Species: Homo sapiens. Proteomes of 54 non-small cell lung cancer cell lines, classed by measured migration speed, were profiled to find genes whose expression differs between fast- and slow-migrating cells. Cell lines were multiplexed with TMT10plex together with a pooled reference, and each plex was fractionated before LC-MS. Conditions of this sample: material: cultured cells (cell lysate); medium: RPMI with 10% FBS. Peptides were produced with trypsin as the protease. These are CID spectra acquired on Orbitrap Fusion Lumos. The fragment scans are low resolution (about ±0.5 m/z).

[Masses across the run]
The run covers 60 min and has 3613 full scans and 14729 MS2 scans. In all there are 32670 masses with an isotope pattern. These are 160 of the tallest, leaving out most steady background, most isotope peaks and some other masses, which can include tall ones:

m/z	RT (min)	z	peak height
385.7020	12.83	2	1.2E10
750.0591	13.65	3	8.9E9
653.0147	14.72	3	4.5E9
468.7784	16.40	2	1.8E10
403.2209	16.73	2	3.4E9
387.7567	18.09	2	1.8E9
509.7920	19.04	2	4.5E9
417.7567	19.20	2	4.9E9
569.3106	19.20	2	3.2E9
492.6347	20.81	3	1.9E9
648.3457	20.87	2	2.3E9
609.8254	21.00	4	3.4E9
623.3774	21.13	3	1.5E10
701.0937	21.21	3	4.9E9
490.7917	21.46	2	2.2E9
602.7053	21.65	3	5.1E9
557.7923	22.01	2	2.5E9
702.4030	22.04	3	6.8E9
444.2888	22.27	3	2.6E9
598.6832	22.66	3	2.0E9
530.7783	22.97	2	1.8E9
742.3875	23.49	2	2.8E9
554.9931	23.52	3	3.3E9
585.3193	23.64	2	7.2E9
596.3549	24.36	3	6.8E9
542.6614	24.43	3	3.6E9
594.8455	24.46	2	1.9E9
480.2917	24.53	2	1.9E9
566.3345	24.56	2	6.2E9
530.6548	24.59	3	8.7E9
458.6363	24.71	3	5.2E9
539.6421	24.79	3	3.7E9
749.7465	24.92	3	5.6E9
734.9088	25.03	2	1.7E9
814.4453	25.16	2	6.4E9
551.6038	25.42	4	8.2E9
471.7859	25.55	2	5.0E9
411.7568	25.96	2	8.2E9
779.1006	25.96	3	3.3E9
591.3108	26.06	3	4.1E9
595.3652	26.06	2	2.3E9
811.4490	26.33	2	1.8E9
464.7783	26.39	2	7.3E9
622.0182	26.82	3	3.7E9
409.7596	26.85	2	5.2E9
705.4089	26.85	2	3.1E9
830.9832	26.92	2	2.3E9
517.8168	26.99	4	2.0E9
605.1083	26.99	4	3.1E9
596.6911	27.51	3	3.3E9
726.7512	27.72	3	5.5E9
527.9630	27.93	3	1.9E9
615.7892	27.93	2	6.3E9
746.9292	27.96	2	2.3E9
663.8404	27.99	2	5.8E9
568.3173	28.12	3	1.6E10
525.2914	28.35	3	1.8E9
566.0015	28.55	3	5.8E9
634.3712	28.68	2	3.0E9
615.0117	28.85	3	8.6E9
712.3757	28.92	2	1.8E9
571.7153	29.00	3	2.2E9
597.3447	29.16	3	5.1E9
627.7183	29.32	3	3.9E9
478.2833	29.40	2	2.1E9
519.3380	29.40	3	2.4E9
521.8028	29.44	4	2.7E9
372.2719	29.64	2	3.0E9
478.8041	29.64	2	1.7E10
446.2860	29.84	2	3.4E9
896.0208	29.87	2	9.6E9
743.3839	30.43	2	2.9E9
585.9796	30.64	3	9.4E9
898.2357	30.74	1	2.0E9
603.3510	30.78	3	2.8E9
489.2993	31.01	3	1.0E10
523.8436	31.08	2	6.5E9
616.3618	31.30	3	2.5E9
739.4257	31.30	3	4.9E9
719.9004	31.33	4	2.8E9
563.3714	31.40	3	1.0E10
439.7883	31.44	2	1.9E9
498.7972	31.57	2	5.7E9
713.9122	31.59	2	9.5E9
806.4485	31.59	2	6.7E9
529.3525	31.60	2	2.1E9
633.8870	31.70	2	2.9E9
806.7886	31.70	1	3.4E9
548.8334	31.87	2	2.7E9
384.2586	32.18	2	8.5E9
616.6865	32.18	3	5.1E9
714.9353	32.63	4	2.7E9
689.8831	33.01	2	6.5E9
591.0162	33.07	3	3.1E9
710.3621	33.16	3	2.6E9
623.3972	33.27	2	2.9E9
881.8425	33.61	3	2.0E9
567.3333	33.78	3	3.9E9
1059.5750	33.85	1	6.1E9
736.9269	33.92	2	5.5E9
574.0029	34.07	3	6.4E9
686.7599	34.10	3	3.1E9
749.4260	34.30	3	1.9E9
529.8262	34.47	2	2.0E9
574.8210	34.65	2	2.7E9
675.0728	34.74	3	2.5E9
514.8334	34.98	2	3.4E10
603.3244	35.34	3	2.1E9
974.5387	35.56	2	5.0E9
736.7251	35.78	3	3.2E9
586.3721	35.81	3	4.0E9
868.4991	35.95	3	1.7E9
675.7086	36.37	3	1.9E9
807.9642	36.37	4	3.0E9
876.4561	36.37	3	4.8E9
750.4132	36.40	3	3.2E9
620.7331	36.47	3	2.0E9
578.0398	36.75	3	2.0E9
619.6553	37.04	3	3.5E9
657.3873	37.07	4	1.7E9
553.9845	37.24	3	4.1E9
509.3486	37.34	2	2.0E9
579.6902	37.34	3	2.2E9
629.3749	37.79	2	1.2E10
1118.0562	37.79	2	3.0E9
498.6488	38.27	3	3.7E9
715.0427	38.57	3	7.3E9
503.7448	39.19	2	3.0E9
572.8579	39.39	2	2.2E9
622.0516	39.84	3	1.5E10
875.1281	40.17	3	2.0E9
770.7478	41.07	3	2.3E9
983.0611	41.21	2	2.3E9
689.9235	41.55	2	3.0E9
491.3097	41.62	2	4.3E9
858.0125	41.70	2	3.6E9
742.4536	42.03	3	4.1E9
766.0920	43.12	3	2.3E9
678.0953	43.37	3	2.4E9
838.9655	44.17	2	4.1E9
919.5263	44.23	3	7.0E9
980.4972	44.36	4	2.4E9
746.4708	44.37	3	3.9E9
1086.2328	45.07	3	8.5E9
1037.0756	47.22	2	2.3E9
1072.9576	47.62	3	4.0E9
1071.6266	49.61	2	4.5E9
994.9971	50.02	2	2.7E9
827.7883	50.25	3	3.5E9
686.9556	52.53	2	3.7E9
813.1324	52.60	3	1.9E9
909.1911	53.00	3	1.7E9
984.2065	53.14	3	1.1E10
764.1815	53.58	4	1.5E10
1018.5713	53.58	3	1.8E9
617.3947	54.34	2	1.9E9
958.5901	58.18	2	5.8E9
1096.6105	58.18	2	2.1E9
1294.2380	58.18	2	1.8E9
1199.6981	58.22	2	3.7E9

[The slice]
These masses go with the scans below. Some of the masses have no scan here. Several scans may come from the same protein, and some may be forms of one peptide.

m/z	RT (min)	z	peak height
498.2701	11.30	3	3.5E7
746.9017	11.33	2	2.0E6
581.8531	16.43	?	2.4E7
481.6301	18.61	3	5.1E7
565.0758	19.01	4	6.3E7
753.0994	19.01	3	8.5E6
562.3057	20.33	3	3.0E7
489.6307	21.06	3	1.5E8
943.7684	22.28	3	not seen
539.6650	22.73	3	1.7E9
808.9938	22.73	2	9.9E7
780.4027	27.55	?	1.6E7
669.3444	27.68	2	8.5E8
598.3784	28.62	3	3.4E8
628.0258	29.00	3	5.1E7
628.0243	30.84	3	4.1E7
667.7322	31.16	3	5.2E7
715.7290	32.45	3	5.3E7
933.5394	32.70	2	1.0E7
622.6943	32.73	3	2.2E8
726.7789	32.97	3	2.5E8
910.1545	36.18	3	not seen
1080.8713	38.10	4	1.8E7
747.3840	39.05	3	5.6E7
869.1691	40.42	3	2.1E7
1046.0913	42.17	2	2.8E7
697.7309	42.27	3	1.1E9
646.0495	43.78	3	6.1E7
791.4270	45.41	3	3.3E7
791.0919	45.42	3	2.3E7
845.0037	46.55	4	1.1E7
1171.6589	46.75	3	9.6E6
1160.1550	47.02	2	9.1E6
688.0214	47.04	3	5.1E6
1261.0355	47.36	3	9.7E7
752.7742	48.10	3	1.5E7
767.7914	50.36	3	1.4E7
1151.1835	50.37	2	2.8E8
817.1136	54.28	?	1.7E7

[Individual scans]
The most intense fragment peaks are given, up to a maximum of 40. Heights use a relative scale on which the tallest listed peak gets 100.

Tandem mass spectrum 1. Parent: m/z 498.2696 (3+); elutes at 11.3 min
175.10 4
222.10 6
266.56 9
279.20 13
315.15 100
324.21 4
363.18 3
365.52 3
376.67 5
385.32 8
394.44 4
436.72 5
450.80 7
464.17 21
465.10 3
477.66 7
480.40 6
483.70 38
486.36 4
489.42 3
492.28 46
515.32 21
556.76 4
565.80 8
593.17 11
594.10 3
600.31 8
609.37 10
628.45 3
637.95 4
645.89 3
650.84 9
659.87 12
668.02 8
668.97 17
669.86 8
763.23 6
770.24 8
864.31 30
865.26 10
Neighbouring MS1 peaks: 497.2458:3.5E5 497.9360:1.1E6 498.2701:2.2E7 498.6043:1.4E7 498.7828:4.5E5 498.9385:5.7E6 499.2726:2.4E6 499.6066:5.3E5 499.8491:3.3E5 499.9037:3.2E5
Proposed sequence: (tmt)-GRADTGLETSTR
Confidence: very high
From: Double-strand break repair protein MRE11 (MRE11, P49959)
Fragment assignments:
mz,ion
175.10,y(1)+
222.10,b(2)++
315.15,b(4)++
363.18,y(3)+
450.80,b(7)++
464.17,y(4)+
465.10,y(4)+ 13C
486.36,a(3)+
492.28,precursor-H2O+++
515.32,b(8)++
556.76,b(9)-H2O++
565.80,b(9)++
593.17,y(5)+
594.10,y(5)+ 13C
600.31,b(10)-H2O++
609.37,b(10)++
650.84,b(11)-H2O++
659.87,b(11)++
763.23,y(7)+
864.31,y(8)+
865.26,y(8)+ 13C

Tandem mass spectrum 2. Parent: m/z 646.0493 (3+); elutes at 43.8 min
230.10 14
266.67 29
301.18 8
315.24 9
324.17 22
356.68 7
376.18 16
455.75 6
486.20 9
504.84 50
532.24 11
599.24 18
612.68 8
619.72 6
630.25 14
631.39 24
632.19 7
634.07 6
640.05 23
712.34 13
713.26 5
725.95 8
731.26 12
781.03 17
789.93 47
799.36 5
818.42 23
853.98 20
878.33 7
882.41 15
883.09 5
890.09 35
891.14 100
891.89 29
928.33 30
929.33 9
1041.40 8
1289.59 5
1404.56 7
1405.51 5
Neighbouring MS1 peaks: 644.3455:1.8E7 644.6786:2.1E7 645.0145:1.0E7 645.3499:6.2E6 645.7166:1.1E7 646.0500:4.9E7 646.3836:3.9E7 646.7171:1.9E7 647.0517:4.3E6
Proposed sequence: (tmt)-AGQLLSELFTN(deam)RK(tmt)
Confidence: low
Could also be: (tmt)-AGQLISELFTN(deam)RK(tmt) (low)
Mass alone cannot separate the I and L versions.
From: Liver carboxylesterase 1 (CES1, P23141) (or a close relative)
Fragment assignments under the best match:
mz,ion
266.67,y(2)++
301.18,b(1)+
324.17,y(3)++
356.68,b(5)++
376.18,y(1)+
455.75,b(7)-H2O++
486.20,b(3)+
504.84,y(6)++
532.24,y(2)+
599.24,b(4)+
612.68,y(8)++
630.25,y(3)-NH3+
640.05,precursor-H2O+++
712.34,b(5)+
713.26,b(5)+ 13C
725.95,y(10)++
731.26,y(4)-NH3+
781.03,b(12)++ or y(11)-H2O++
789.93,y(11)++
799.36,b(6)+
818.42,y(12)++
878.33,y(5)-NH3+
928.33,b(7)+
929.33,b(7)+ 13C
1041.40,b(8)+
1289.59,b(10)+
1404.56,b(11)+
1405.51,b(11)+ 13C

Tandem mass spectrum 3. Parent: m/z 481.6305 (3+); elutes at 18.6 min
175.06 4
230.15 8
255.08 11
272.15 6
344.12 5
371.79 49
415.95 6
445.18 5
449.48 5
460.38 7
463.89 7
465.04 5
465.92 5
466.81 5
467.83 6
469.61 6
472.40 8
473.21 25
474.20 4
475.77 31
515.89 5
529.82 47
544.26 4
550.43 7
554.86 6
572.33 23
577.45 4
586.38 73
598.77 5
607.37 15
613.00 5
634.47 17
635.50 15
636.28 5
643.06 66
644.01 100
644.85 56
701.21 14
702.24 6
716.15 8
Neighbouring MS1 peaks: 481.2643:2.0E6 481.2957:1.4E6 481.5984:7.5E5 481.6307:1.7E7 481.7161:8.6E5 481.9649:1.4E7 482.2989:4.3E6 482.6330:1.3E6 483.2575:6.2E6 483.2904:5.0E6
Proposed sequence: (tmt)-NEVEK(tmt)LPR
Confidence: very high
From: Serine/threonine-protein kinase 10 (STK10, O94804)
Fragment assignments:
mz,ion
175.06,y(1)+
255.08,y(2)-NH3+
272.15,y(2)+
344.12,b(1)+
371.79,y(4)++
445.18,a(2)+
473.21,b(2)+
474.20,b(2)+ 13C
475.77,precursor-H2O+++
529.82,b(5)++
544.26,a(3)+
550.43,y(7)++
572.33,b(3)+
586.38,b(6)++
701.21,b(4)+
702.24,b(4)+ 13C

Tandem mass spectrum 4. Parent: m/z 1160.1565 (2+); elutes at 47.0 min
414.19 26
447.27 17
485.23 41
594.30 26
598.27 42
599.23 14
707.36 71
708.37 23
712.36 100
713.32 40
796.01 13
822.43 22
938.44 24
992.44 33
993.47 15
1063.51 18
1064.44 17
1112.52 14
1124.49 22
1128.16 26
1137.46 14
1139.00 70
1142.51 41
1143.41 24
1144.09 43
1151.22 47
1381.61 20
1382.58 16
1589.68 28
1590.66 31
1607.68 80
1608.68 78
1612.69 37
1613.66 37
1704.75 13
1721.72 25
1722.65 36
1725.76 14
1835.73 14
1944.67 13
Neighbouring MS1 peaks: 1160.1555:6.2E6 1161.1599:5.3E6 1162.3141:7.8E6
Proposed sequence: unknown

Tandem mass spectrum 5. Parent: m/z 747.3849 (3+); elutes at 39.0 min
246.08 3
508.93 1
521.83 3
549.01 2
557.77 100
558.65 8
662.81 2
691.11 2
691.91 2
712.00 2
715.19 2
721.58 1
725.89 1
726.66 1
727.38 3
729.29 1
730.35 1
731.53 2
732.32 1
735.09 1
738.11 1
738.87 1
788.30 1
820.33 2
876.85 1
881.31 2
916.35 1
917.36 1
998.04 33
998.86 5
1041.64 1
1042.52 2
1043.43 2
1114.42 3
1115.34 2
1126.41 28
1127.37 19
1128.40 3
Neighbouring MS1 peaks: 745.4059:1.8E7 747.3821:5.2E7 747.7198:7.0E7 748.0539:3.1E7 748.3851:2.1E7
Proposed sequence: (tmt)-YYRESADPLGAWLQDAR
Confidence: very high
From: Plectin (PLEC, Q15149)
Fragment assignments:
mz,ion
246.08,y(2)+
557.77,b(7)++
998.04,b(15)++
1114.42,b(7)+
1115.34,b(7)+ 13C
1126.41,y(10)+
1127.37,y(10)+ 13C

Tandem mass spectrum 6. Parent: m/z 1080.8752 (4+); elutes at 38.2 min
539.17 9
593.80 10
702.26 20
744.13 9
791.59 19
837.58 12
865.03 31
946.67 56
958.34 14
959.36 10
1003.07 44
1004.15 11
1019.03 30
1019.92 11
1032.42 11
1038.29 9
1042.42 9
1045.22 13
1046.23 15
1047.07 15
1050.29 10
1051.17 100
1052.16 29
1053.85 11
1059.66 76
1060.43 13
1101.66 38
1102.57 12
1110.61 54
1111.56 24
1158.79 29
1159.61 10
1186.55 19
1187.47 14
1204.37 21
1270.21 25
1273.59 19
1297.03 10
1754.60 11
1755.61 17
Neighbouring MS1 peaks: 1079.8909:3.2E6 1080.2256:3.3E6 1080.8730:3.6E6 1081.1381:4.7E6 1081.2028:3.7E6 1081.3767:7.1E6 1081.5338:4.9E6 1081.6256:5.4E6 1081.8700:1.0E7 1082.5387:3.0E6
Proposed sequence: (tmt)-IAPTK(tmt)NEQQLFYISQPGSSVVTSLSPGEAVK(tmt)K(tmt)
Confidence: high
From: Double-strand break repair protein MRE11 (MRE11, P49959)
Fragment assignments:
mz,ion
593.80,y(7)++
744.13,y(18)+++
791.59,b(10)++
837.58,y(12)++
865.03,b(11)++ or y(21)+++
946.67,b(12)++
1003.07,y(16)++ or b(13)++
1051.17,y(17)++
1110.61,b(15)++
1158.79,y(19)++
1186.55,y(7)+
1187.47,y(7)+ 13C
1273.59,y(8)+
1297.03,y(21)++

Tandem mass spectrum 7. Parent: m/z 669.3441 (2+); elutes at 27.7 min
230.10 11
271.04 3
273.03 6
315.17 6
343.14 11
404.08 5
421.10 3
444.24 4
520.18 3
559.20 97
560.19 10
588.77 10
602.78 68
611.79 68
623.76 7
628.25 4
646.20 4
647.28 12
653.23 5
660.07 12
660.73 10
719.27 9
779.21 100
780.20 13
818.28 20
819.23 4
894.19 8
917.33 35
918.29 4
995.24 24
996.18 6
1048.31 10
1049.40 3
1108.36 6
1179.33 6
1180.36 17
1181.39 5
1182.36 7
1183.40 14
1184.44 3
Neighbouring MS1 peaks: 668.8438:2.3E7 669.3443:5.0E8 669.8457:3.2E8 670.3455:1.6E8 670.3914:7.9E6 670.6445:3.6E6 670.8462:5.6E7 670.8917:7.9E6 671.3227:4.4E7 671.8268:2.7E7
Proposed sequence: unknown

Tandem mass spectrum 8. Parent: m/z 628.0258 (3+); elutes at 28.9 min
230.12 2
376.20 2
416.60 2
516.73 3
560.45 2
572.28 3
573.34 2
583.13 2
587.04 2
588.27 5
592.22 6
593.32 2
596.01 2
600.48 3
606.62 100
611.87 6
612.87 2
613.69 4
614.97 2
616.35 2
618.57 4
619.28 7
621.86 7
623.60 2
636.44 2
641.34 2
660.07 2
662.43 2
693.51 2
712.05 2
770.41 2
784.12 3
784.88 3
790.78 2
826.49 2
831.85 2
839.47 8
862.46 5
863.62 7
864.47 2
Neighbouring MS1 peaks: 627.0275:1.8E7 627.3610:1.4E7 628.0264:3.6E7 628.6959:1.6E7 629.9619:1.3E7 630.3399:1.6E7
Proposed sequence: (tmt)-IMVSRSEVDM(ox)LK(tmt)
Confidence: high
From: Annexin A2 (ANXA2, P07355) (or a close relative)
Fragment assignments:
mz,ion
516.73,b(7)++
611.87,y(8)++
636.44,y(3)+

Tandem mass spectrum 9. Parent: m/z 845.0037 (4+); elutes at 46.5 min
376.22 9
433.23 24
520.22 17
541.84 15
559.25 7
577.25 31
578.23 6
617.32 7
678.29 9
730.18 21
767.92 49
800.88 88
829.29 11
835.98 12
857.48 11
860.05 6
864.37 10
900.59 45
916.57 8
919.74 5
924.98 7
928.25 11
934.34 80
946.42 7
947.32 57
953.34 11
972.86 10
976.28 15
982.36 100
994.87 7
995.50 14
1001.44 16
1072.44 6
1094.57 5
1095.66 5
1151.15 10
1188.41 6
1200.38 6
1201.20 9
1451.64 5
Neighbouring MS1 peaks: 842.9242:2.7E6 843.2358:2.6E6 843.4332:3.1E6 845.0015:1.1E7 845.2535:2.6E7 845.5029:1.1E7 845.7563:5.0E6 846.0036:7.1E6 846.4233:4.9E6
Proposed sequence: (tmt)-LK(tmt)EQLVQAVHDNQILIVIGETGSGK(tmt)
Confidence: very high
From: ATP-dependent RNA helicase DHX8 (DHX8, Q14562)
Fragment assignments:
mz,ion
376.22,y(1)+
433.23,y(2)+
520.22,y(3)+
559.25,y(4)-H2O+
577.25,y(4)+
578.23,y(4)+ 13C
678.29,y(5)+
730.18,b(15)+++
767.92,b(16)+++
800.88,b(17)+++
829.29,y(14)++ or b(3)+
857.48,b(19)+++
864.37,y(7)+
900.59,b(20)+++
934.34,b(21)+++
946.42,y(16)-H2O++
953.34,b(22)+++
972.86,b(13)-H2O++ or b(13)-NH3++
982.36,b(23)+++
1001.44,b(24)+++
1094.57,b(15)++
1095.66,y(19)-H2O++
1151.15,b(16)++
1201.20,b(17)++

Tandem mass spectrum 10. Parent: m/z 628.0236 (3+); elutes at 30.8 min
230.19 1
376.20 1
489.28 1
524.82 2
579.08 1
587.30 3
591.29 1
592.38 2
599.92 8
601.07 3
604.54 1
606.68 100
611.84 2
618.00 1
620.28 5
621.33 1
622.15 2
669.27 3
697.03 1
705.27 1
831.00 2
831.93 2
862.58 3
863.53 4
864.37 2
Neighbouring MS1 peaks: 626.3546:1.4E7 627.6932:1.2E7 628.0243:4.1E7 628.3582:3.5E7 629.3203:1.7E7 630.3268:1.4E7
Proposed sequence: (tmt)-IM(ox)VSRSEVDMLK(tmt)
Confidence: high
Could also be: (tmt)-IMVSRSEVDM(ox)LK(tmt) (very low)
The doubt is over which residue is modified.
From: Annexin A2 (ANXA2, P07355) (or a close relative)
Fragment assignments under the best match:
mz,ion
620.28,y(3)+
621.33,y(3)+ 13C

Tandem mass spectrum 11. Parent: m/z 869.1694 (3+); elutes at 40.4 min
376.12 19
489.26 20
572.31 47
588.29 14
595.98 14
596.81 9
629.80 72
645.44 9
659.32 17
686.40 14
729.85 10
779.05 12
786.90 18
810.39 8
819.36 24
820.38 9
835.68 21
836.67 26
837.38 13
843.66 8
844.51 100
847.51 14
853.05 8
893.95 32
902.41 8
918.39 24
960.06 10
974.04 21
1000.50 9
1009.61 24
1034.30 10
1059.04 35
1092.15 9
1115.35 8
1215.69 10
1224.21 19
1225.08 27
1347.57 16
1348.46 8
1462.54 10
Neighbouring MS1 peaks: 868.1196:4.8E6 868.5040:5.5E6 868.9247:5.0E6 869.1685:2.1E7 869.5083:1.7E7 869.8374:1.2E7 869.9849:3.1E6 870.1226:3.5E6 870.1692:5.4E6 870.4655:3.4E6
Proposed sequence: (tmt)-NLLK(tmt)TDDLSNDVC(cam)AVLK(tmt)
Confidence: very high
From: Serine/threonine-protein kinase N2 (PKN2, Q16513)
Fragment assignments:
mz,ion
376.12,y(1)+
489.26,y(2)+
572.31,b(6)++
588.29,y(3)+
629.80,b(7)++
659.32,y(4)+
686.40,b(8)++
729.85,b(9)++
786.90,b(10)++
819.36,y(5)+
820.38,y(5)+ 13C
844.51,b(11)++
893.95,b(12)++
918.39,y(6)+
974.04,b(13)++
1000.50,b(14)-H2O++ or a(5)+
1009.61,b(14)++ or y(14)-H2O++
1059.04,b(15)++
1115.35,b(16)++
1347.57,y(10)+
1348.46,y(10)+ 13C
1462.54,y(11)+

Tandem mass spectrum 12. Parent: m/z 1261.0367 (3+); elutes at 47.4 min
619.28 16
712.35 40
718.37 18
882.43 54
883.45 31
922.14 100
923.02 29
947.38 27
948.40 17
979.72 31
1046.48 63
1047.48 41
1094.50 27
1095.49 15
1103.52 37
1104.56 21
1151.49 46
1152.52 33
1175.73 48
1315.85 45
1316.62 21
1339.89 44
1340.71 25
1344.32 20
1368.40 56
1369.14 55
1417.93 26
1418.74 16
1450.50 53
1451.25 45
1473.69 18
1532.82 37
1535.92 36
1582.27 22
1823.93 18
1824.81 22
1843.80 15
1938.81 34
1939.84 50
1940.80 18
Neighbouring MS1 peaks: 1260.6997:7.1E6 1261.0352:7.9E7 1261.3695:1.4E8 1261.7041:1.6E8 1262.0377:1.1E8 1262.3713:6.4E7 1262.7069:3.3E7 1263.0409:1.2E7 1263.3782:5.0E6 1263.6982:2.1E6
Proposed sequence: (tmt)-YIIVTQVGPGPQILDDPC(cam)AHLLGPDGLPK(tmt)PAA
Confidence: high
From: Diphosphomevalonate decarboxylase (MVD, P53602)
Fragment assignments:
mz,ion
619.28,b(3)+
712.35,y(5)+
718.37,b(4)+
882.43,y(7)+
883.45,y(7)+ 13C
922.14,y(16)++
947.38,b(6)+
948.40,b(6)+ 13C
979.72,y(17)++
1046.48,b(7)+
1047.48,b(7)+ 13C
1094.50,y(9)+
1095.49,y(9)+ 13C
1103.52,b(8)+
1104.56,b(8)+ 13C
1151.49,y(10)+
1152.52,y(10)+ 13C
1315.85,b(22)++
1339.89,y(24)++
1344.32,b(23)++
1368.40,y(25)++
1417.93,y(26)++
1450.50,b(25)++
1582.27,y(29)++
1823.93,b(15)+
1824.81,y(16)-H2O+
1938.81,b(16)+

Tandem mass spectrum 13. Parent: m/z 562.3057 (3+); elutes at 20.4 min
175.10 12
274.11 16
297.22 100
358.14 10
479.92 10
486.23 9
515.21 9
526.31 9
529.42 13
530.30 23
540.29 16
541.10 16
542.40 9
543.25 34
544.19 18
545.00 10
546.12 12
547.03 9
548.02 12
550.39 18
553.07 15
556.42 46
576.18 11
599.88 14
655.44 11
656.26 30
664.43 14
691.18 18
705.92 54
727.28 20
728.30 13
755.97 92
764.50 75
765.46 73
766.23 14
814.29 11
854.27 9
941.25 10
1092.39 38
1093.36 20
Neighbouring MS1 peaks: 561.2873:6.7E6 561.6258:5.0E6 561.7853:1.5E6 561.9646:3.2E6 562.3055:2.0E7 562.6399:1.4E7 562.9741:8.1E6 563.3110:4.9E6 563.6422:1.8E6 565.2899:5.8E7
Proposed sequence: (tmt)-QQGLASYDYVRR
Confidence: very high
From: Plectin (PLEC, Q15149)
Fragment assignments:
mz,ion
175.10,y(1)+
297.22,y(4)++
358.14,b(1)+
479.92,y(7)++
486.23,b(2)+
515.21,y(8)++ or a(3)+
543.25,b(3)+
556.42,precursor-H2O+++
576.18,y(4)-NH3+
655.44,y(11)-H2O++
656.26,b(4)+
664.43,y(11)++
691.18,y(5)-NH3+
727.28,b(5)+
755.97,b(11)++
814.29,b(6)+
854.27,y(6)-NH3+
1092.39,b(8)+
1093.36,b(8)+ 13C

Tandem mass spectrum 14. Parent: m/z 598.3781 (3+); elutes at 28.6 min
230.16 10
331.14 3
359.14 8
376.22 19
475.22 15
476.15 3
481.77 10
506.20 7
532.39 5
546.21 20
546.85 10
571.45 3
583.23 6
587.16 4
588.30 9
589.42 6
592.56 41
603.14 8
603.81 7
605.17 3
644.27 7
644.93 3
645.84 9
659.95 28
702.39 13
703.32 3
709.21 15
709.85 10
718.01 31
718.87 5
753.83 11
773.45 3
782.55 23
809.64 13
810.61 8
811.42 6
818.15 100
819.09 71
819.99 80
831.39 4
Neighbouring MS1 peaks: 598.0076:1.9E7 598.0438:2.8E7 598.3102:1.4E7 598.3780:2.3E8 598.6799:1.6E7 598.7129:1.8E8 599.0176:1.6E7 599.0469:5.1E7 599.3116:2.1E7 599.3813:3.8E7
Proposed sequence: (tmt)-EFVK(tmt)ENLVK(tmt)
Confidence: very high
From: TOM1-like protein 1 (TOM1L1, O75674)
Fragment assignments:
mz,ion
331.14,a(1)+
376.22,y(1)+
475.22,y(2)+
476.15,y(2)+ 13C
481.77,b(4)++
506.20,b(2)+
546.21,b(5)++
588.30,y(3)+
592.56,precursor-H2O+++
603.14,b(6)++
605.17,b(3)+
644.27,y(7)++
659.95,b(7)++
702.39,y(4)+
703.32,y(4)+ 13C
709.85,b(8)++
718.01,y(8)++
831.39,y(5)+

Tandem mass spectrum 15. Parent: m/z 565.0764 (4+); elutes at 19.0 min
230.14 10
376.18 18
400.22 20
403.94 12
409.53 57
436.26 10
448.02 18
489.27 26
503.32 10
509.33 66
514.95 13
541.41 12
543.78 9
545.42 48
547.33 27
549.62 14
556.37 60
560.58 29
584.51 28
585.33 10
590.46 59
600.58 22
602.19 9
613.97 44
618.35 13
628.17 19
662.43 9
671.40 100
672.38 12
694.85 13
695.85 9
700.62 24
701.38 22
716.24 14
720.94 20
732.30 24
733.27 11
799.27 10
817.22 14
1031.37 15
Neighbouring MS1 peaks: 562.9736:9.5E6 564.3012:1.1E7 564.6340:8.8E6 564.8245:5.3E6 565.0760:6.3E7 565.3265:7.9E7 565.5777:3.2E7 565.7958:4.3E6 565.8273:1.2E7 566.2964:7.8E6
Proposed sequence: (tmt)-IDGSNTVDHK(tmt)NEIK(tmt)
Confidence: very high
From: 5'-3' exoribonuclease 1 (XRN1, Q8IZH2)
Fragment assignments:
mz,ion
376.18,y(1)+
448.02,y(7)+++
489.27,y(2)+
509.33,b(10)+++
545.42,y(5)++
560.58,precursor-H2O++++
590.46,b(12)+++
600.58,y(12)+++
602.19,b(4)+
613.97,y(6)++
618.35,y(3)+
628.17,b(13)+++
662.43,y(7)-H2O++
671.40,y(7)++
716.24,b(5)+
720.94,y(8)++
732.30,y(4)+
733.27,y(4)+ 13C
799.27,b(6)-H2O+
817.22,b(6)+
1031.37,b(8)+

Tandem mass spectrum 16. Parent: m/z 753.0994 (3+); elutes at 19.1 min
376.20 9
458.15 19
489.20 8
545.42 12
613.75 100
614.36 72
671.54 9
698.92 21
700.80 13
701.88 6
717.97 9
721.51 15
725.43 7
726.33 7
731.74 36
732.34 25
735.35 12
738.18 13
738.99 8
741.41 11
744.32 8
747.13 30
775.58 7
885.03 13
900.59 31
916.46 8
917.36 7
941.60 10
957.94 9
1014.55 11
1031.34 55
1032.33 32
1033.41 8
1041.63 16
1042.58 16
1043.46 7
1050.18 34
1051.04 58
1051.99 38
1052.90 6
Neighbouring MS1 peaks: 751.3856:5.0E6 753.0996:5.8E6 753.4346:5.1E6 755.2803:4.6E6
Same neutral mass as scan 15, at another charge and at about the same time. Recurring here: that scan's b(8)+, y(1)+, y(2)+, y(4)+, y(5)++, y(6)++ and y(7)++.
Proposed sequence: (tmt)-IDGSNTVDHK(tmt)NEIK(tmt)
Confidence: very high
From: 5'-3' exoribonuclease 1 (XRN1, Q8IZH2)
Fragment assignments:
mz,ion
376.20,y(1)+
458.15,b(2)+
489.20,y(2)+
545.42,y(5)++
613.75,y(6)++
671.54,y(7)++
732.34,y(4)+
747.13,precursor-H2O+++
885.03,b(12)++
900.59,y(12)++
916.46,b(7)+
941.60,b(13)++
957.94,y(13)++
1031.34,b(8)+
1032.33,b(8)+ 13C

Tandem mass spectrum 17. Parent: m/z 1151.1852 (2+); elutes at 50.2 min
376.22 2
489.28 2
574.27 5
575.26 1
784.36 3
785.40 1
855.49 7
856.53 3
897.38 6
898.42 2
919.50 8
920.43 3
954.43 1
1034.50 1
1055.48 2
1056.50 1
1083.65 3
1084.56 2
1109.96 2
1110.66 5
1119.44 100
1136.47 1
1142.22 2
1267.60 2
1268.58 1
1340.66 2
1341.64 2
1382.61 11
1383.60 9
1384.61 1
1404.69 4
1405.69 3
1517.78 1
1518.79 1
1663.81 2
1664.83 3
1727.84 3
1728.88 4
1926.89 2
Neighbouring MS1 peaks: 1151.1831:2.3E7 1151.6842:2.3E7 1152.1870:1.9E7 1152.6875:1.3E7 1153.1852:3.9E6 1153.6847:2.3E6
Proposed sequence: (tmt)-ESQPLLGTVIDGM(ox)LLLK(tmt)
Confidence: very high
From: Liver carboxylesterase 1 (CES1, P23141)
Fragment assignments:
mz,ion
376.22,y(1)+
489.28,y(2)+
784.36,b(5)+
785.40,b(5)+ 13C
855.49,y(14)-H2O++
897.38,b(6)+
898.42,b(6)+ 13C
919.50,y(6)+
920.43,y(6)+ 13C
954.43,b(7)+
1034.50,y(7)+
1055.48,b(8)+
1056.50,b(8)+ 13C
1267.60,b(10)+
1268.58,b(10)+ 13C
1382.61,b(11)+
1383.60,b(11)+ 13C
1404.69,y(11)+
1405.69,y(11)+ 13C
1727.84,y(14)+
1728.88,y(14)+ 13C

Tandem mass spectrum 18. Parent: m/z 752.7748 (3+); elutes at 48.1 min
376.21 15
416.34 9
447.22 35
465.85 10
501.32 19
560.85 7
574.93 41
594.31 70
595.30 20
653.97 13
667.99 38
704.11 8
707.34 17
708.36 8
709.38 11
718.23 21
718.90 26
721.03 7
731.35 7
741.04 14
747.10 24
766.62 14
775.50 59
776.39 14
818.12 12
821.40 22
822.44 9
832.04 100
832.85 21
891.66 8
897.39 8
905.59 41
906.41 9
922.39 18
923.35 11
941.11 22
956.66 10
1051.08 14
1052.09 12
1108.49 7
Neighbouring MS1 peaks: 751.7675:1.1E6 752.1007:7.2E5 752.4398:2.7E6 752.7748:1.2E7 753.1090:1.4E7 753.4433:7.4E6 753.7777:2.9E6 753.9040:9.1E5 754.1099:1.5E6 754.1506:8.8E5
Proposed sequence: (tmt)-DK(tmt)EVAFWTNLFAK(tmt)
Confidence: very high
From: Liver carboxylesterase 1 (CES1, P23141)
Fragment assignments:
mz,ion
376.21,y(1)+
416.34,b(3)++
447.22,y(2)+
465.85,b(4)++
501.32,b(5)++
574.93,b(6)++
594.31,y(3)+
595.30,y(3)+ 13C
667.99,b(7)++
707.34,y(4)+
708.36,y(4)+ 13C
709.38,b(8)-H2O++
718.90,b(8)++
775.50,b(9)++
821.40,y(5)+
822.44,y(5)+ 13C
832.04,b(10)++
905.59,b(11)++
922.39,y(6)+
923.35,y(6)+ 13C
941.11,b(12)++
956.66,y(12)++
1108.49,y(7)+

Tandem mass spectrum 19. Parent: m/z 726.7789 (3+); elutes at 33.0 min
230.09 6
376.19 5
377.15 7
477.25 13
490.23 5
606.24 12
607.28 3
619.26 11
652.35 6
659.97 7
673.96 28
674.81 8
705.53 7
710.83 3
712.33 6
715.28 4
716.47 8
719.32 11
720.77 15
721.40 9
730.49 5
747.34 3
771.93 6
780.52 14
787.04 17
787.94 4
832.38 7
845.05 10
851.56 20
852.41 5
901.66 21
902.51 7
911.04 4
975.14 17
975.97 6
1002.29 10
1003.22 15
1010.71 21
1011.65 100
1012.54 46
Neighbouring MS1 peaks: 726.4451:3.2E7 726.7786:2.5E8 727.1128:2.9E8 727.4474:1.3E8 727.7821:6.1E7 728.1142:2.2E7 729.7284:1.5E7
Proposed sequence: (tmt)-FLEQQNK(tmt)LLETK(tmt)
Confidence: very high
From: Keratin, type II cytoskeletal 7 (KRT7, P08729) (or a close relative)
Fragment assignments:
mz,ion
376.19,y(1)+
377.15,b(1)+
477.25,y(2)+
490.23,b(2)+
606.24,y(3)+
607.28,y(3)+ 13C
619.26,b(3)+
652.35,y(7)++
673.96,b(7)++
716.47,y(8)++
719.32,y(4)+
720.77,precursor-H2O+++
730.49,b(8)++
747.34,b(4)+
780.52,y(9)++
787.04,b(9)++
832.38,y(5)+
845.05,y(10)++
851.56,b(10)++
901.66,y(11)++

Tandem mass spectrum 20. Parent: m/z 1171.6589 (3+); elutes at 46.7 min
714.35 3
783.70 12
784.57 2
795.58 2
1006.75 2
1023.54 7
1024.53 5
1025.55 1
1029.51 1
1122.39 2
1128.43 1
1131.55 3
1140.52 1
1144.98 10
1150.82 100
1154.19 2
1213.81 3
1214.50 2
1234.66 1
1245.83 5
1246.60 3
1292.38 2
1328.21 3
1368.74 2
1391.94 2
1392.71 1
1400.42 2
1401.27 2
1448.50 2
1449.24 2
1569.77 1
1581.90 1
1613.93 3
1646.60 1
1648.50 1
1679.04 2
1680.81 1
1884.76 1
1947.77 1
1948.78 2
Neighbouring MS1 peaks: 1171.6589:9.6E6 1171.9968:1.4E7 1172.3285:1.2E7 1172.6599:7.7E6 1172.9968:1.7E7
Proposed sequence: (tmt)-M(ox)QILQAVQTNELAFDNAK(tmt)PVISPLELR
Confidence: high
From: Serine/threonine-protein kinase N2 (PKN2, Q16513)
Fragment assignments:
mz,ion
783.70,y(12)++
1023.54,y(9)+
1024.53,y(9)+ 13C
1245.83,b(18)++
1328.21,y(22)++
1448.50,y(24)++

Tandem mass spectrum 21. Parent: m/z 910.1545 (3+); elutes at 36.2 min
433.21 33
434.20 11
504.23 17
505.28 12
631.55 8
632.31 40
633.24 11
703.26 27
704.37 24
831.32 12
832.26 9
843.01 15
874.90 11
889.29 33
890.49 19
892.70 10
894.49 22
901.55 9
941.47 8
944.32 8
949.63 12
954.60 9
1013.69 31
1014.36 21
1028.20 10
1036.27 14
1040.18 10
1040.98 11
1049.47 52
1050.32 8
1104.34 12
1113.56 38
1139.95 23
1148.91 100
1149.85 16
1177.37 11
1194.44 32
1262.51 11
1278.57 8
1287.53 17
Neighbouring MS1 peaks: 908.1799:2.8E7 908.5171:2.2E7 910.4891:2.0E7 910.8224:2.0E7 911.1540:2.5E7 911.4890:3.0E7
Proposed sequence: AEAEAWYQTK(tmt)FETLQAQAGK(tmt)
Confidence: very high
From: Keratin, type II cytoskeletal 7 (KRT7, P08729) (or a close relative)
Fragment assignments:
mz,ion
433.21,y(2)+
434.20,y(2)+ 13C
504.23,y(3)+
632.31,y(4)+
633.24,y(4)+ 13C
703.26,y(5)+
831.32,y(6)+
892.70,b(13)++
944.32,y(7)+
949.63,b(14)++
954.60,y(13)++
1013.69,b(15)++
1036.27,y(14)++
1040.18,b(16)-H2O++
1049.47,b(16)++
1148.91,b(18)++
1177.37,b(19)++

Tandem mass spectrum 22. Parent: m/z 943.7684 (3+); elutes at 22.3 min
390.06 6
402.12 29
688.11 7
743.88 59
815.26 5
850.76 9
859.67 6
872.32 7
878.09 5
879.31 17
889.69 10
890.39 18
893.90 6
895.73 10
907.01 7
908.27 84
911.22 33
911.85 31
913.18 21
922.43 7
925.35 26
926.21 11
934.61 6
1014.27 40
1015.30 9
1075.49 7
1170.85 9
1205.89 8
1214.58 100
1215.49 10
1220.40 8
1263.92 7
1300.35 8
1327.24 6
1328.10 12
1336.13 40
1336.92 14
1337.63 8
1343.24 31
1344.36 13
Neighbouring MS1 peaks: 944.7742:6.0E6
Proposed sequence: (tmt)-C(cam)VAQC(cam)GC(cam)YDK(tmt)DGNYYDVGAR
Confidence: very high
From: Mucin-5B (MUC5B, Q9HC84)
Fragment assignments:
mz,ion
390.06,b(1)+
402.12,y(4)+
688.11,b(4)+
743.88,y(11)++
850.76,b(10)++
908.27,b(11)++
1014.27,y(9)+
1015.30,y(9)+ 13C
1075.49,b(14)++
1170.85,y(18)++
1205.89,b(16)-NH3++ or b(16)-H2O++
1214.58,b(16)++
1220.40,y(19)++
1263.92,b(17)++
1328.10,b(19)++
1343.24,b(9)+
1344.36,b(9)+ 13C

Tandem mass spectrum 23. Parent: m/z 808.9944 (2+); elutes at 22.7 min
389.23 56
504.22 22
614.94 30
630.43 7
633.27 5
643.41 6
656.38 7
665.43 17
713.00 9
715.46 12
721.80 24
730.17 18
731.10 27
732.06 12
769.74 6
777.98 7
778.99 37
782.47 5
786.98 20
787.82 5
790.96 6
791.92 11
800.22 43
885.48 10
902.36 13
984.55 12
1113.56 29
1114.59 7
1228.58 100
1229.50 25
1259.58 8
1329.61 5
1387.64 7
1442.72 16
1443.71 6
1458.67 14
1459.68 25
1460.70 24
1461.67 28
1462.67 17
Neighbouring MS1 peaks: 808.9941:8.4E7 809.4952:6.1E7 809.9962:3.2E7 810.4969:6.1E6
Proposed sequence: (tmt)-QK(tmt)GLVEDTLR
Confidence: very high
From: Plectin (PLEC, Q15149)
Fragment assignments:
mz,ion
389.23,y(3)+
504.22,y(4)+
614.94,b(7)++
630.43,y(9)++
633.27,y(5)+
665.43,b(8)++
713.00,b(9)-H2O++
715.46,b(2)+
721.80,b(9)++
800.22,precursor-H2O++
885.48,b(4)+
902.36,y(8)+
984.55,b(5)+
1113.56,b(6)+
1114.59,b(6)+ 13C
1228.58,b(7)+
1229.50,b(7)+ 13C
1259.58,y(9)+
1329.61,b(8)+
1442.72,b(9)+
1443.71,b(9)+ 13C

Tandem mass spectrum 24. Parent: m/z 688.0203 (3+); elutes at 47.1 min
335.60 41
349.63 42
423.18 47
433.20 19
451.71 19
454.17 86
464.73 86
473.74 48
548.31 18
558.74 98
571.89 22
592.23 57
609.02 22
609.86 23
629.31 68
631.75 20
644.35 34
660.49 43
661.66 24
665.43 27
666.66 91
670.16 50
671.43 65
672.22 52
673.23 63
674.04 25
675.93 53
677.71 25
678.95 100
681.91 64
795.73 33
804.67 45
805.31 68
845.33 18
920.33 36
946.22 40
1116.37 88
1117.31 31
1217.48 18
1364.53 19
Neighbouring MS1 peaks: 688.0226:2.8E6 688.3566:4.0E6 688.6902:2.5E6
Proposed sequence: (tmt)-SHPFFTPVDWAELMR
Confidence: very high
From: Ribosomal protein S6 kinase delta-1 (RPS6KC1, Q96S38)
Fragment assignments:
mz,ion
349.63,b(4)++
423.18,b(5)++
451.71,y(7)-H2O++
454.17,b(2)+
473.74,b(6)++
548.31,y(4)+
558.74,y(9)++
571.89,b(8)++
609.02,y(10)++
629.31,b(9)++
681.91,precursor-H2O+++
804.67,y(13)++
805.31,y(6)+
845.33,b(5)+
920.33,y(7)+
1116.37,y(9)+
1117.31,y(9)+ 13C
1217.48,y(10)+
1364.53,y(11)+

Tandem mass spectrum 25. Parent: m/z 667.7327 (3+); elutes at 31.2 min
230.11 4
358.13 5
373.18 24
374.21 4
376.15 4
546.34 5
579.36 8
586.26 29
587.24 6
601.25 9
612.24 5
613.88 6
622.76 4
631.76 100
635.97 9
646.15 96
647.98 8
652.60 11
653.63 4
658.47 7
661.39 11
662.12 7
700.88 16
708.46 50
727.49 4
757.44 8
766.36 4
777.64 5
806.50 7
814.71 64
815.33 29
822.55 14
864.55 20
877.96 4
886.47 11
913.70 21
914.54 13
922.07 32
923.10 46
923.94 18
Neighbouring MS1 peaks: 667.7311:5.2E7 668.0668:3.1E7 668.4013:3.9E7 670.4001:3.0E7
Proposed sequence: (tmt)-QLDLTK(tmt)NEIDVVR
Confidence: very high
From: Tumor necrosis factor receptor superfamily member 10A (TNFRSF10A, O00220)
Fragment assignments:
mz,ion
358.13,b(1)+
373.18,y(3)+
374.21,y(3)+ 13C
579.36,b(6)++
586.26,b(3)+
587.24,b(3)+ 13C
601.25,y(5)+ or y(8)++
700.88,b(8)++
708.46,y(10)++
814.71,b(10)++
822.55,y(12)++
864.55,b(11)++

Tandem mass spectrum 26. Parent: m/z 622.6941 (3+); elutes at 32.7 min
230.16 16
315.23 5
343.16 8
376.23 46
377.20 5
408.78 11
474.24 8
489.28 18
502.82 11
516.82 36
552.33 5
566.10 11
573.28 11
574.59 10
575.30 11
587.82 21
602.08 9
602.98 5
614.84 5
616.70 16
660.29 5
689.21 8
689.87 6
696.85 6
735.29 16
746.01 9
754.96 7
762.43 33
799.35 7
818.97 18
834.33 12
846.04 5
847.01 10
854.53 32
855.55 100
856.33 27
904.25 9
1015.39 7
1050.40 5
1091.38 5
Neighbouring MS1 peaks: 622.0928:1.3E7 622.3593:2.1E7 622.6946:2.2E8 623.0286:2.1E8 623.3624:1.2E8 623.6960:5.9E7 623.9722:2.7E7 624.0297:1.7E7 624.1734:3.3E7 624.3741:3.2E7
Proposed sequence: (tmt)-IMVSRSEVDMLK(tmt)
Confidence: very high
From: Annexin A2 (ANXA2, P07355) (or a close relative)
Fragment assignments:
mz,ion
315.23,a(1)+
343.16,b(1)+
376.23,y(1)+
377.20,y(1)+ 13C
408.78,b(5)++
474.24,b(2)+
489.28,y(2)+
516.82,b(7)++
566.10,b(8)++
573.28,b(3)+
614.84,b(9)-H2O++
616.70,precursor-H2O+++
660.29,b(4)+
689.21,b(10)++
696.85,y(10)++
735.29,y(4)+
746.01,b(11)++
762.43,y(11)++
799.35,b(5)-NH3+
834.33,y(5)+
1015.39,b(7)-NH3+
1050.40,y(7)+

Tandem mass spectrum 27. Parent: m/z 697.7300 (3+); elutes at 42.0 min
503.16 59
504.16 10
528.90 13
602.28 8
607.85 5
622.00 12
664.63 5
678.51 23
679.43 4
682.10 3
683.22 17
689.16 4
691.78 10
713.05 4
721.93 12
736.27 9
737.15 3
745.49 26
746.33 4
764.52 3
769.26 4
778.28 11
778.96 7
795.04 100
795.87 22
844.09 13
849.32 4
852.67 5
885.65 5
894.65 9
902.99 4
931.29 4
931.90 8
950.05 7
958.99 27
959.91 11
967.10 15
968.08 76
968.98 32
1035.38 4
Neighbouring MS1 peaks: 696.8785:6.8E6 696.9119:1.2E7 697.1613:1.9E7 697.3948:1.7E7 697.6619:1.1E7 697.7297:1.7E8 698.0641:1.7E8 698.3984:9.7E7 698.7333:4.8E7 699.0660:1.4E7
Proposed sequence: (tmt)-GTDVPK(tmt)WISIMTER
Confidence: very high
From: Annexin A2 (ANXA2, P07355) (or a close relative)
Fragment assignments:
mz,ion
503.16,b(3)+
504.16,b(3)+ 13C
528.90,b(6)++
602.28,b(4)+
622.00,b(7)++
678.51,b(8)++
691.78,precursor-H2O+++
721.93,b(9)++
736.27,y(6)+
737.15,y(6)+ 13C
745.49,y(10)++
778.28,b(10)++
795.04,y(11)++
844.09,b(11)++
849.32,y(7)+
852.67,y(12)++
894.65,b(12)++
902.99,y(13)++
958.99,b(13)++
1035.38,y(8)+

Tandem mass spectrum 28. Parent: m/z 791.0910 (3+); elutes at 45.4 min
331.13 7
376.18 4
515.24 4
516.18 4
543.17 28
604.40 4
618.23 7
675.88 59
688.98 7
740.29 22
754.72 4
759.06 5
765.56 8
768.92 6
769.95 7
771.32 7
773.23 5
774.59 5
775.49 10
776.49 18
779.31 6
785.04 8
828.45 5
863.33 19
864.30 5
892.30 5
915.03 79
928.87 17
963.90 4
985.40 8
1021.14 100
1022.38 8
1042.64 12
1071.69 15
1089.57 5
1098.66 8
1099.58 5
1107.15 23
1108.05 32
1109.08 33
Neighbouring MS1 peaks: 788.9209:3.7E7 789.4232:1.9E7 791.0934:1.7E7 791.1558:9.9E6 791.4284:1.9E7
Proposed sequence: (tmt)-TPDK(tmt)MGFDEVFMINLR
Confidence: very high
From: Procollagen galactosyltransferase 1 (COLGALT1, Q8NBJ5)
Fragment assignments:
mz,ion
331.13,b(1)+
516.18,b(5)++
543.17,b(3)+
618.23,b(7)++
675.88,b(8)++
740.29,b(9)++
775.49,y(6)-H2O+
776.49,y(6)-NH3+
785.04,precursor-H2O+++
863.33,b(11)++
892.30,y(7)+
915.03,y(13)++
928.87,b(12)++
985.40,b(13)++
1021.14,y(15)++
1042.64,b(14)++
1071.69,b(6)-NH3+

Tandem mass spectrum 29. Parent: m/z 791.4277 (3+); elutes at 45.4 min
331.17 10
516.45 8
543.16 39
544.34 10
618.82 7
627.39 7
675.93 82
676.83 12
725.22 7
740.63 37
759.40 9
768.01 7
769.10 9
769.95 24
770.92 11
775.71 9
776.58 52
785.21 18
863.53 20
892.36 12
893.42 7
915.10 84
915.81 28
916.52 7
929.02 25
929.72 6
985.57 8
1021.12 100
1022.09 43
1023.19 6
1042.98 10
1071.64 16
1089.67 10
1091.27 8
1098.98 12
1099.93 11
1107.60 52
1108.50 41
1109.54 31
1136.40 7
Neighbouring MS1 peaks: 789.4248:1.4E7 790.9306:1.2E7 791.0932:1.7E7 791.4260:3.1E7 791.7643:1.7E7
Proposed sequence: (tmt)-TPDK(tmt)MGFDEVFMINLR isolated at M+1
Confidence: very high
From: Procollagen galactosyltransferase 1 (COLGALT1, Q8NBJ5)
Fragment assignments:
mz,ion
331.17,b(1)+
516.45,b(5)++
543.16,b(3)+
544.34,b(3)+ 13C
675.93,b(8)++
740.63,b(9)++
785.21,precursor-H2O+++
863.53,b(11)++
892.36,y(7)+
893.42,y(7)+ 13C
915.10,y(13)++
929.02,b(12)++
985.57,b(13)++
1021.12,y(15)++
1042.98,b(14)++
1098.98,b(15)++
1136.40,y(9)+

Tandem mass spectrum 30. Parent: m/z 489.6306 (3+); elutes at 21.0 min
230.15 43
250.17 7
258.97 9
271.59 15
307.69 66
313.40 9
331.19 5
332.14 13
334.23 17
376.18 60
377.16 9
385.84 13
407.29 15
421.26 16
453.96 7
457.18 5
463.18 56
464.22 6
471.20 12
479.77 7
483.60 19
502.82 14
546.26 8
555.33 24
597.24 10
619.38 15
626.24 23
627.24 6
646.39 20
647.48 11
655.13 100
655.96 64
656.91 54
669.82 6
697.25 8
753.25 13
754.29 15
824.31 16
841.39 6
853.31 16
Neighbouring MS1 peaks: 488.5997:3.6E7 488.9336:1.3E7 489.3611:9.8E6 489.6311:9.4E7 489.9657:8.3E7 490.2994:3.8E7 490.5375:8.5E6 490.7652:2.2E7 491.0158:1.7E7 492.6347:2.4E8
Proposed sequence: (tmt)-LRDVGAYSK(tmt)
Confidence: very high
From: Plectin (PLEC, Q15149)
Fragment assignments:
mz,ion
250.17,b(2)++
307.69,b(3)++
376.18,y(1)+
377.16,y(1)+ 13C
385.84,b(5)++
421.26,b(6)++
463.18,y(2)+
464.22,y(2)+ 13C
471.20,a(2)+
483.60,precursor-H2O+++
502.82,b(7)++
546.26,b(8)++
597.24,b(3)-NH3+
626.24,y(3)+
627.24,y(3)+ 13C
697.25,y(4)+
754.29,y(5)+
841.39,b(6)+
853.31,y(6)+

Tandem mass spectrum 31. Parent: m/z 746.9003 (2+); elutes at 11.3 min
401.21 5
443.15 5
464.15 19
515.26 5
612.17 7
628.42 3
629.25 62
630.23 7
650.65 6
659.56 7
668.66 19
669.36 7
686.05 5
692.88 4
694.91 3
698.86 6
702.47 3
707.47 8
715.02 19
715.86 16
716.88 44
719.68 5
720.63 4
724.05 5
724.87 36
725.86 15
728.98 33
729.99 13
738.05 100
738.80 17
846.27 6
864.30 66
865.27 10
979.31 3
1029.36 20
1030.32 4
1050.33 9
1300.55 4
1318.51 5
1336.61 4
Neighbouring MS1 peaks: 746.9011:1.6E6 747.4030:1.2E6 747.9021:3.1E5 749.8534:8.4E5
Same neutral mass as scan 1, in a different charge state and at about the same time. Shared peaks include scan 1's b(8)++, y(4)+ and y(8)+.
Proposed sequence: (tmt)-GRADTGLETSTR
Confidence: very high
From: Double-strand break repair protein MRE11 (MRE11, P49959)
Fragment assignments:
mz,ion
443.15,b(2)+
464.15,y(4)+
515.26,b(8)++
612.17,b(4)-NH3+
629.25,b(4)+
630.23,b(4)+ 13C
738.05,precursor-H2O++
846.27,y(8)-H2O+
864.30,y(8)+
865.27,y(8)+ 13C
979.31,y(9)+
1029.36,b(8)+
1030.32,b(8)+ 13C
1050.33,y(10)+
1300.55,b(11)-H2O+
1318.51,b(11)+

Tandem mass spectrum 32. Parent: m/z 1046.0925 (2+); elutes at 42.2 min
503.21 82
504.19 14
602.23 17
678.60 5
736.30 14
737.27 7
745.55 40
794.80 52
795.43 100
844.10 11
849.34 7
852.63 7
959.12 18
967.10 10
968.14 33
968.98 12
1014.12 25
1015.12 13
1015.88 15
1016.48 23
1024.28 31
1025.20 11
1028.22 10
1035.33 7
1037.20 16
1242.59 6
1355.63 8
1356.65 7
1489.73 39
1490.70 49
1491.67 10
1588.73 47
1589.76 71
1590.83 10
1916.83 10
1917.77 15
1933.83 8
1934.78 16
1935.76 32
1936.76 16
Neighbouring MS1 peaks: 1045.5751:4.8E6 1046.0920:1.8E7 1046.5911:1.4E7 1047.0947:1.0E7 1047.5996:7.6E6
The same neutral mass as scan 27, at another charge and at about the same time. Shared peaks include scan 27's b(11)++, b(13)++, y(6)+, y(7)+, y(8)+, y(10)++, y(11)++ and y(12)++.
Proposed sequence: (tmt)-GTDVPK(tmt)WISIMTER
Confidence: very high
From: Annexin A2 (ANXA2, P07355) (or a close relative)
Fragment assignments:
mz,ion
503.21,b(3)+
504.19,b(3)+ 13C
602.23,b(4)+
678.60,b(8)++
736.30,y(6)+
737.27,y(6)+ 13C
745.55,y(10)++
795.43,y(11)++
844.10,b(11)++
849.34,y(7)+
852.63,y(12)++
959.12,b(13)++
1035.33,y(8)+
1037.20,precursor-H2O++
1242.59,b(7)+
1355.63,b(8)+
1356.65,b(8)+ 13C
1489.73,y(10)+
1588.73,y(11)+
1916.83,b(13)+

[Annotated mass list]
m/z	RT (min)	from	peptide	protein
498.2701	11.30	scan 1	(tmt)-GRADTGLETSTR	MRE11
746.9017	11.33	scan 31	(tmt)-GRADTGLETSTR	MRE11
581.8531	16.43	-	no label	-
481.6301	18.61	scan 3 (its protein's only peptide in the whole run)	(tmt)-NEVEK(tmt)LPR	STK10 (rests on one peptide)
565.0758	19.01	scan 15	(tmt)-IDGSNTVDHK(tmt)NEIK(tmt)	XRN1
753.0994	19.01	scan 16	(tmt)-IDGSNTVDHK(tmt)NEIK(tmt)	XRN1
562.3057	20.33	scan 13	(tmt)-QQGLASYDYVRR	PLEC
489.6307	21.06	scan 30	(tmt)-LRDVGAYSK(tmt)	PLEC
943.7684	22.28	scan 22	(tmt)-C(cam)VAQC(cam)GC(cam)YDK(tmt)DGNYYDVGAR	MUC5B
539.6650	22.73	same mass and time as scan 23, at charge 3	(tmt)-QK(tmt)GLVEDTLR	PLEC
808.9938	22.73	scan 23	(tmt)-QK(tmt)GLVEDTLR	PLEC
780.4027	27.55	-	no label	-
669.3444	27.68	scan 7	no label	-
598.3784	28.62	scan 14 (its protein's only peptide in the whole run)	(tmt)-EFVK(tmt)ENLVK(tmt)	TOM1L1 (rests on one peptide)
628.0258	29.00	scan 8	(tmt)-IMVSRSEVDM(ox)LK(tmt)	ANXA2 (or a close relative)
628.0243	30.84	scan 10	(tmt)-IM(ox)VSRSEVDMLK(tmt) (site uncertain)	ANXA2 (or a close relative)
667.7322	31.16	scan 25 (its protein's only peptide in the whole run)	(tmt)-QLDLTK(tmt)NEIDVVR	TNFRSF10A (rests on one peptide)
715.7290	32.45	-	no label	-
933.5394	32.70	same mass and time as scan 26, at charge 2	(tmt)-IMVSRSEVDMLK(tmt)	ANXA2 (or a close relative)
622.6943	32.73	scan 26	(tmt)-IMVSRSEVDMLK(tmt)	ANXA2 (or a close relative)
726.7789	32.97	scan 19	(tmt)-FLEQQNK(tmt)LLETK(tmt)	KRT7 (or a close relative)
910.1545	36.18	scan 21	AEAEAWYQTK(tmt)FETLQAQAGK(tmt)	KRT7 (or a close relative)
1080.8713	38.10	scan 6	(tmt)-IAPTK(tmt)NEQQLFYISQPGSSVVTSLSPGEAVK(tmt)K(tmt)	MRE11
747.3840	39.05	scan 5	(tmt)-YYRESADPLGAWLQDAR	PLEC
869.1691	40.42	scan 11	(tmt)-NLLK(tmt)TDDLSNDVC(cam)AVLK(tmt)	PKN2
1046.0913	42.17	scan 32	(tmt)-GTDVPK(tmt)WISIMTER	ANXA2 (or a close relative)
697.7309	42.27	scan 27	(tmt)-GTDVPK(tmt)WISIMTER	ANXA2 (or a close relative)
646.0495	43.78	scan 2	(tmt)-AGQLLSELFTN(deam)RK(tmt) (I or L uncertain)	CES1 (or a close relative)
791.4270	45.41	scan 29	(tmt)-TPDK(tmt)MGFDEVFMINLR isolated at M+1	COLGALT1
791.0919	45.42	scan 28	(tmt)-TPDK(tmt)MGFDEVFMINLR	COLGALT1
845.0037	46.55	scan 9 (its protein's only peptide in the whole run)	(tmt)-LK(tmt)EQLVQAVHDNQILIVIGETGSGK(tmt)	DHX8 (rests on one peptide)
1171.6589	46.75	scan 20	(tmt)-M(ox)QILQAVQTNELAFDNAK(tmt)PVISPLELR	PKN2
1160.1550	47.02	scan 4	no label	-
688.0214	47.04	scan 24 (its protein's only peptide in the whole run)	(tmt)-SHPFFTPVDWAELMR	RPS6KC1 (rests on one peptide)
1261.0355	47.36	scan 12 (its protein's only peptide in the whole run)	(tmt)-YIIVTQVGPGPQILDDPC(cam)AHLLGPDGLPK(tmt)PAA	MVD (rests on one peptide)
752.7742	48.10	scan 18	(tmt)-DK(tmt)EVAFWTNLFAK(tmt)	CES1
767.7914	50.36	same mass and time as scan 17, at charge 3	(tmt)-ESQPLLGTVIDGM(ox)LLLK(tmt)	CES1
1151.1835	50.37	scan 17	(tmt)-ESQPLLGTVIDGM(ox)LLLK(tmt)	CES1
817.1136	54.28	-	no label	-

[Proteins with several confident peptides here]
- Scans 1, 6 and 31: 2 peptides of Double-strand break repair protein MRE11 (MRE11, P49959). These scans cover residues 251-282 and 593-604 of its 708 residues.
- Scans 2, 17 and 18: 3 peptides of Liver carboxylesterase 1 (CES1, P23141). These scans cover residues 93-105, 314-330 and 541-553 of its 567 residues. 1 of the peptides could also come from a close relative.
- Scans 5, 13, 23 and 30: 4 peptides of Plectin (PLEC, Q15149). These scans cover residues 1348-1364, 2046-2055, 3771-3782 and 4562-4570 of its 4684 residues.
- Scans 8, 10, 26, 27 and 32: 2 peptides of Annexin A2 (ANXA2, P07355). These scans cover residues 207-220 and 291-302 of its 339 residues. Each could also come from a close relative.
- Scans 11 and 20: 2 peptides of Serine/threonine-protein kinase N2 (PKN2, Q16513). These scans cover residues 192-218 and 382-398 of its 984 residues.
- Scans 19 and 21: 2 peptides of Keratin, type II cytoskeletal 7 (KRT7, P08729). These scans cover residues 111-122 and 277-296 of its 469 residues. 1 of the peptides could also come from a close relative.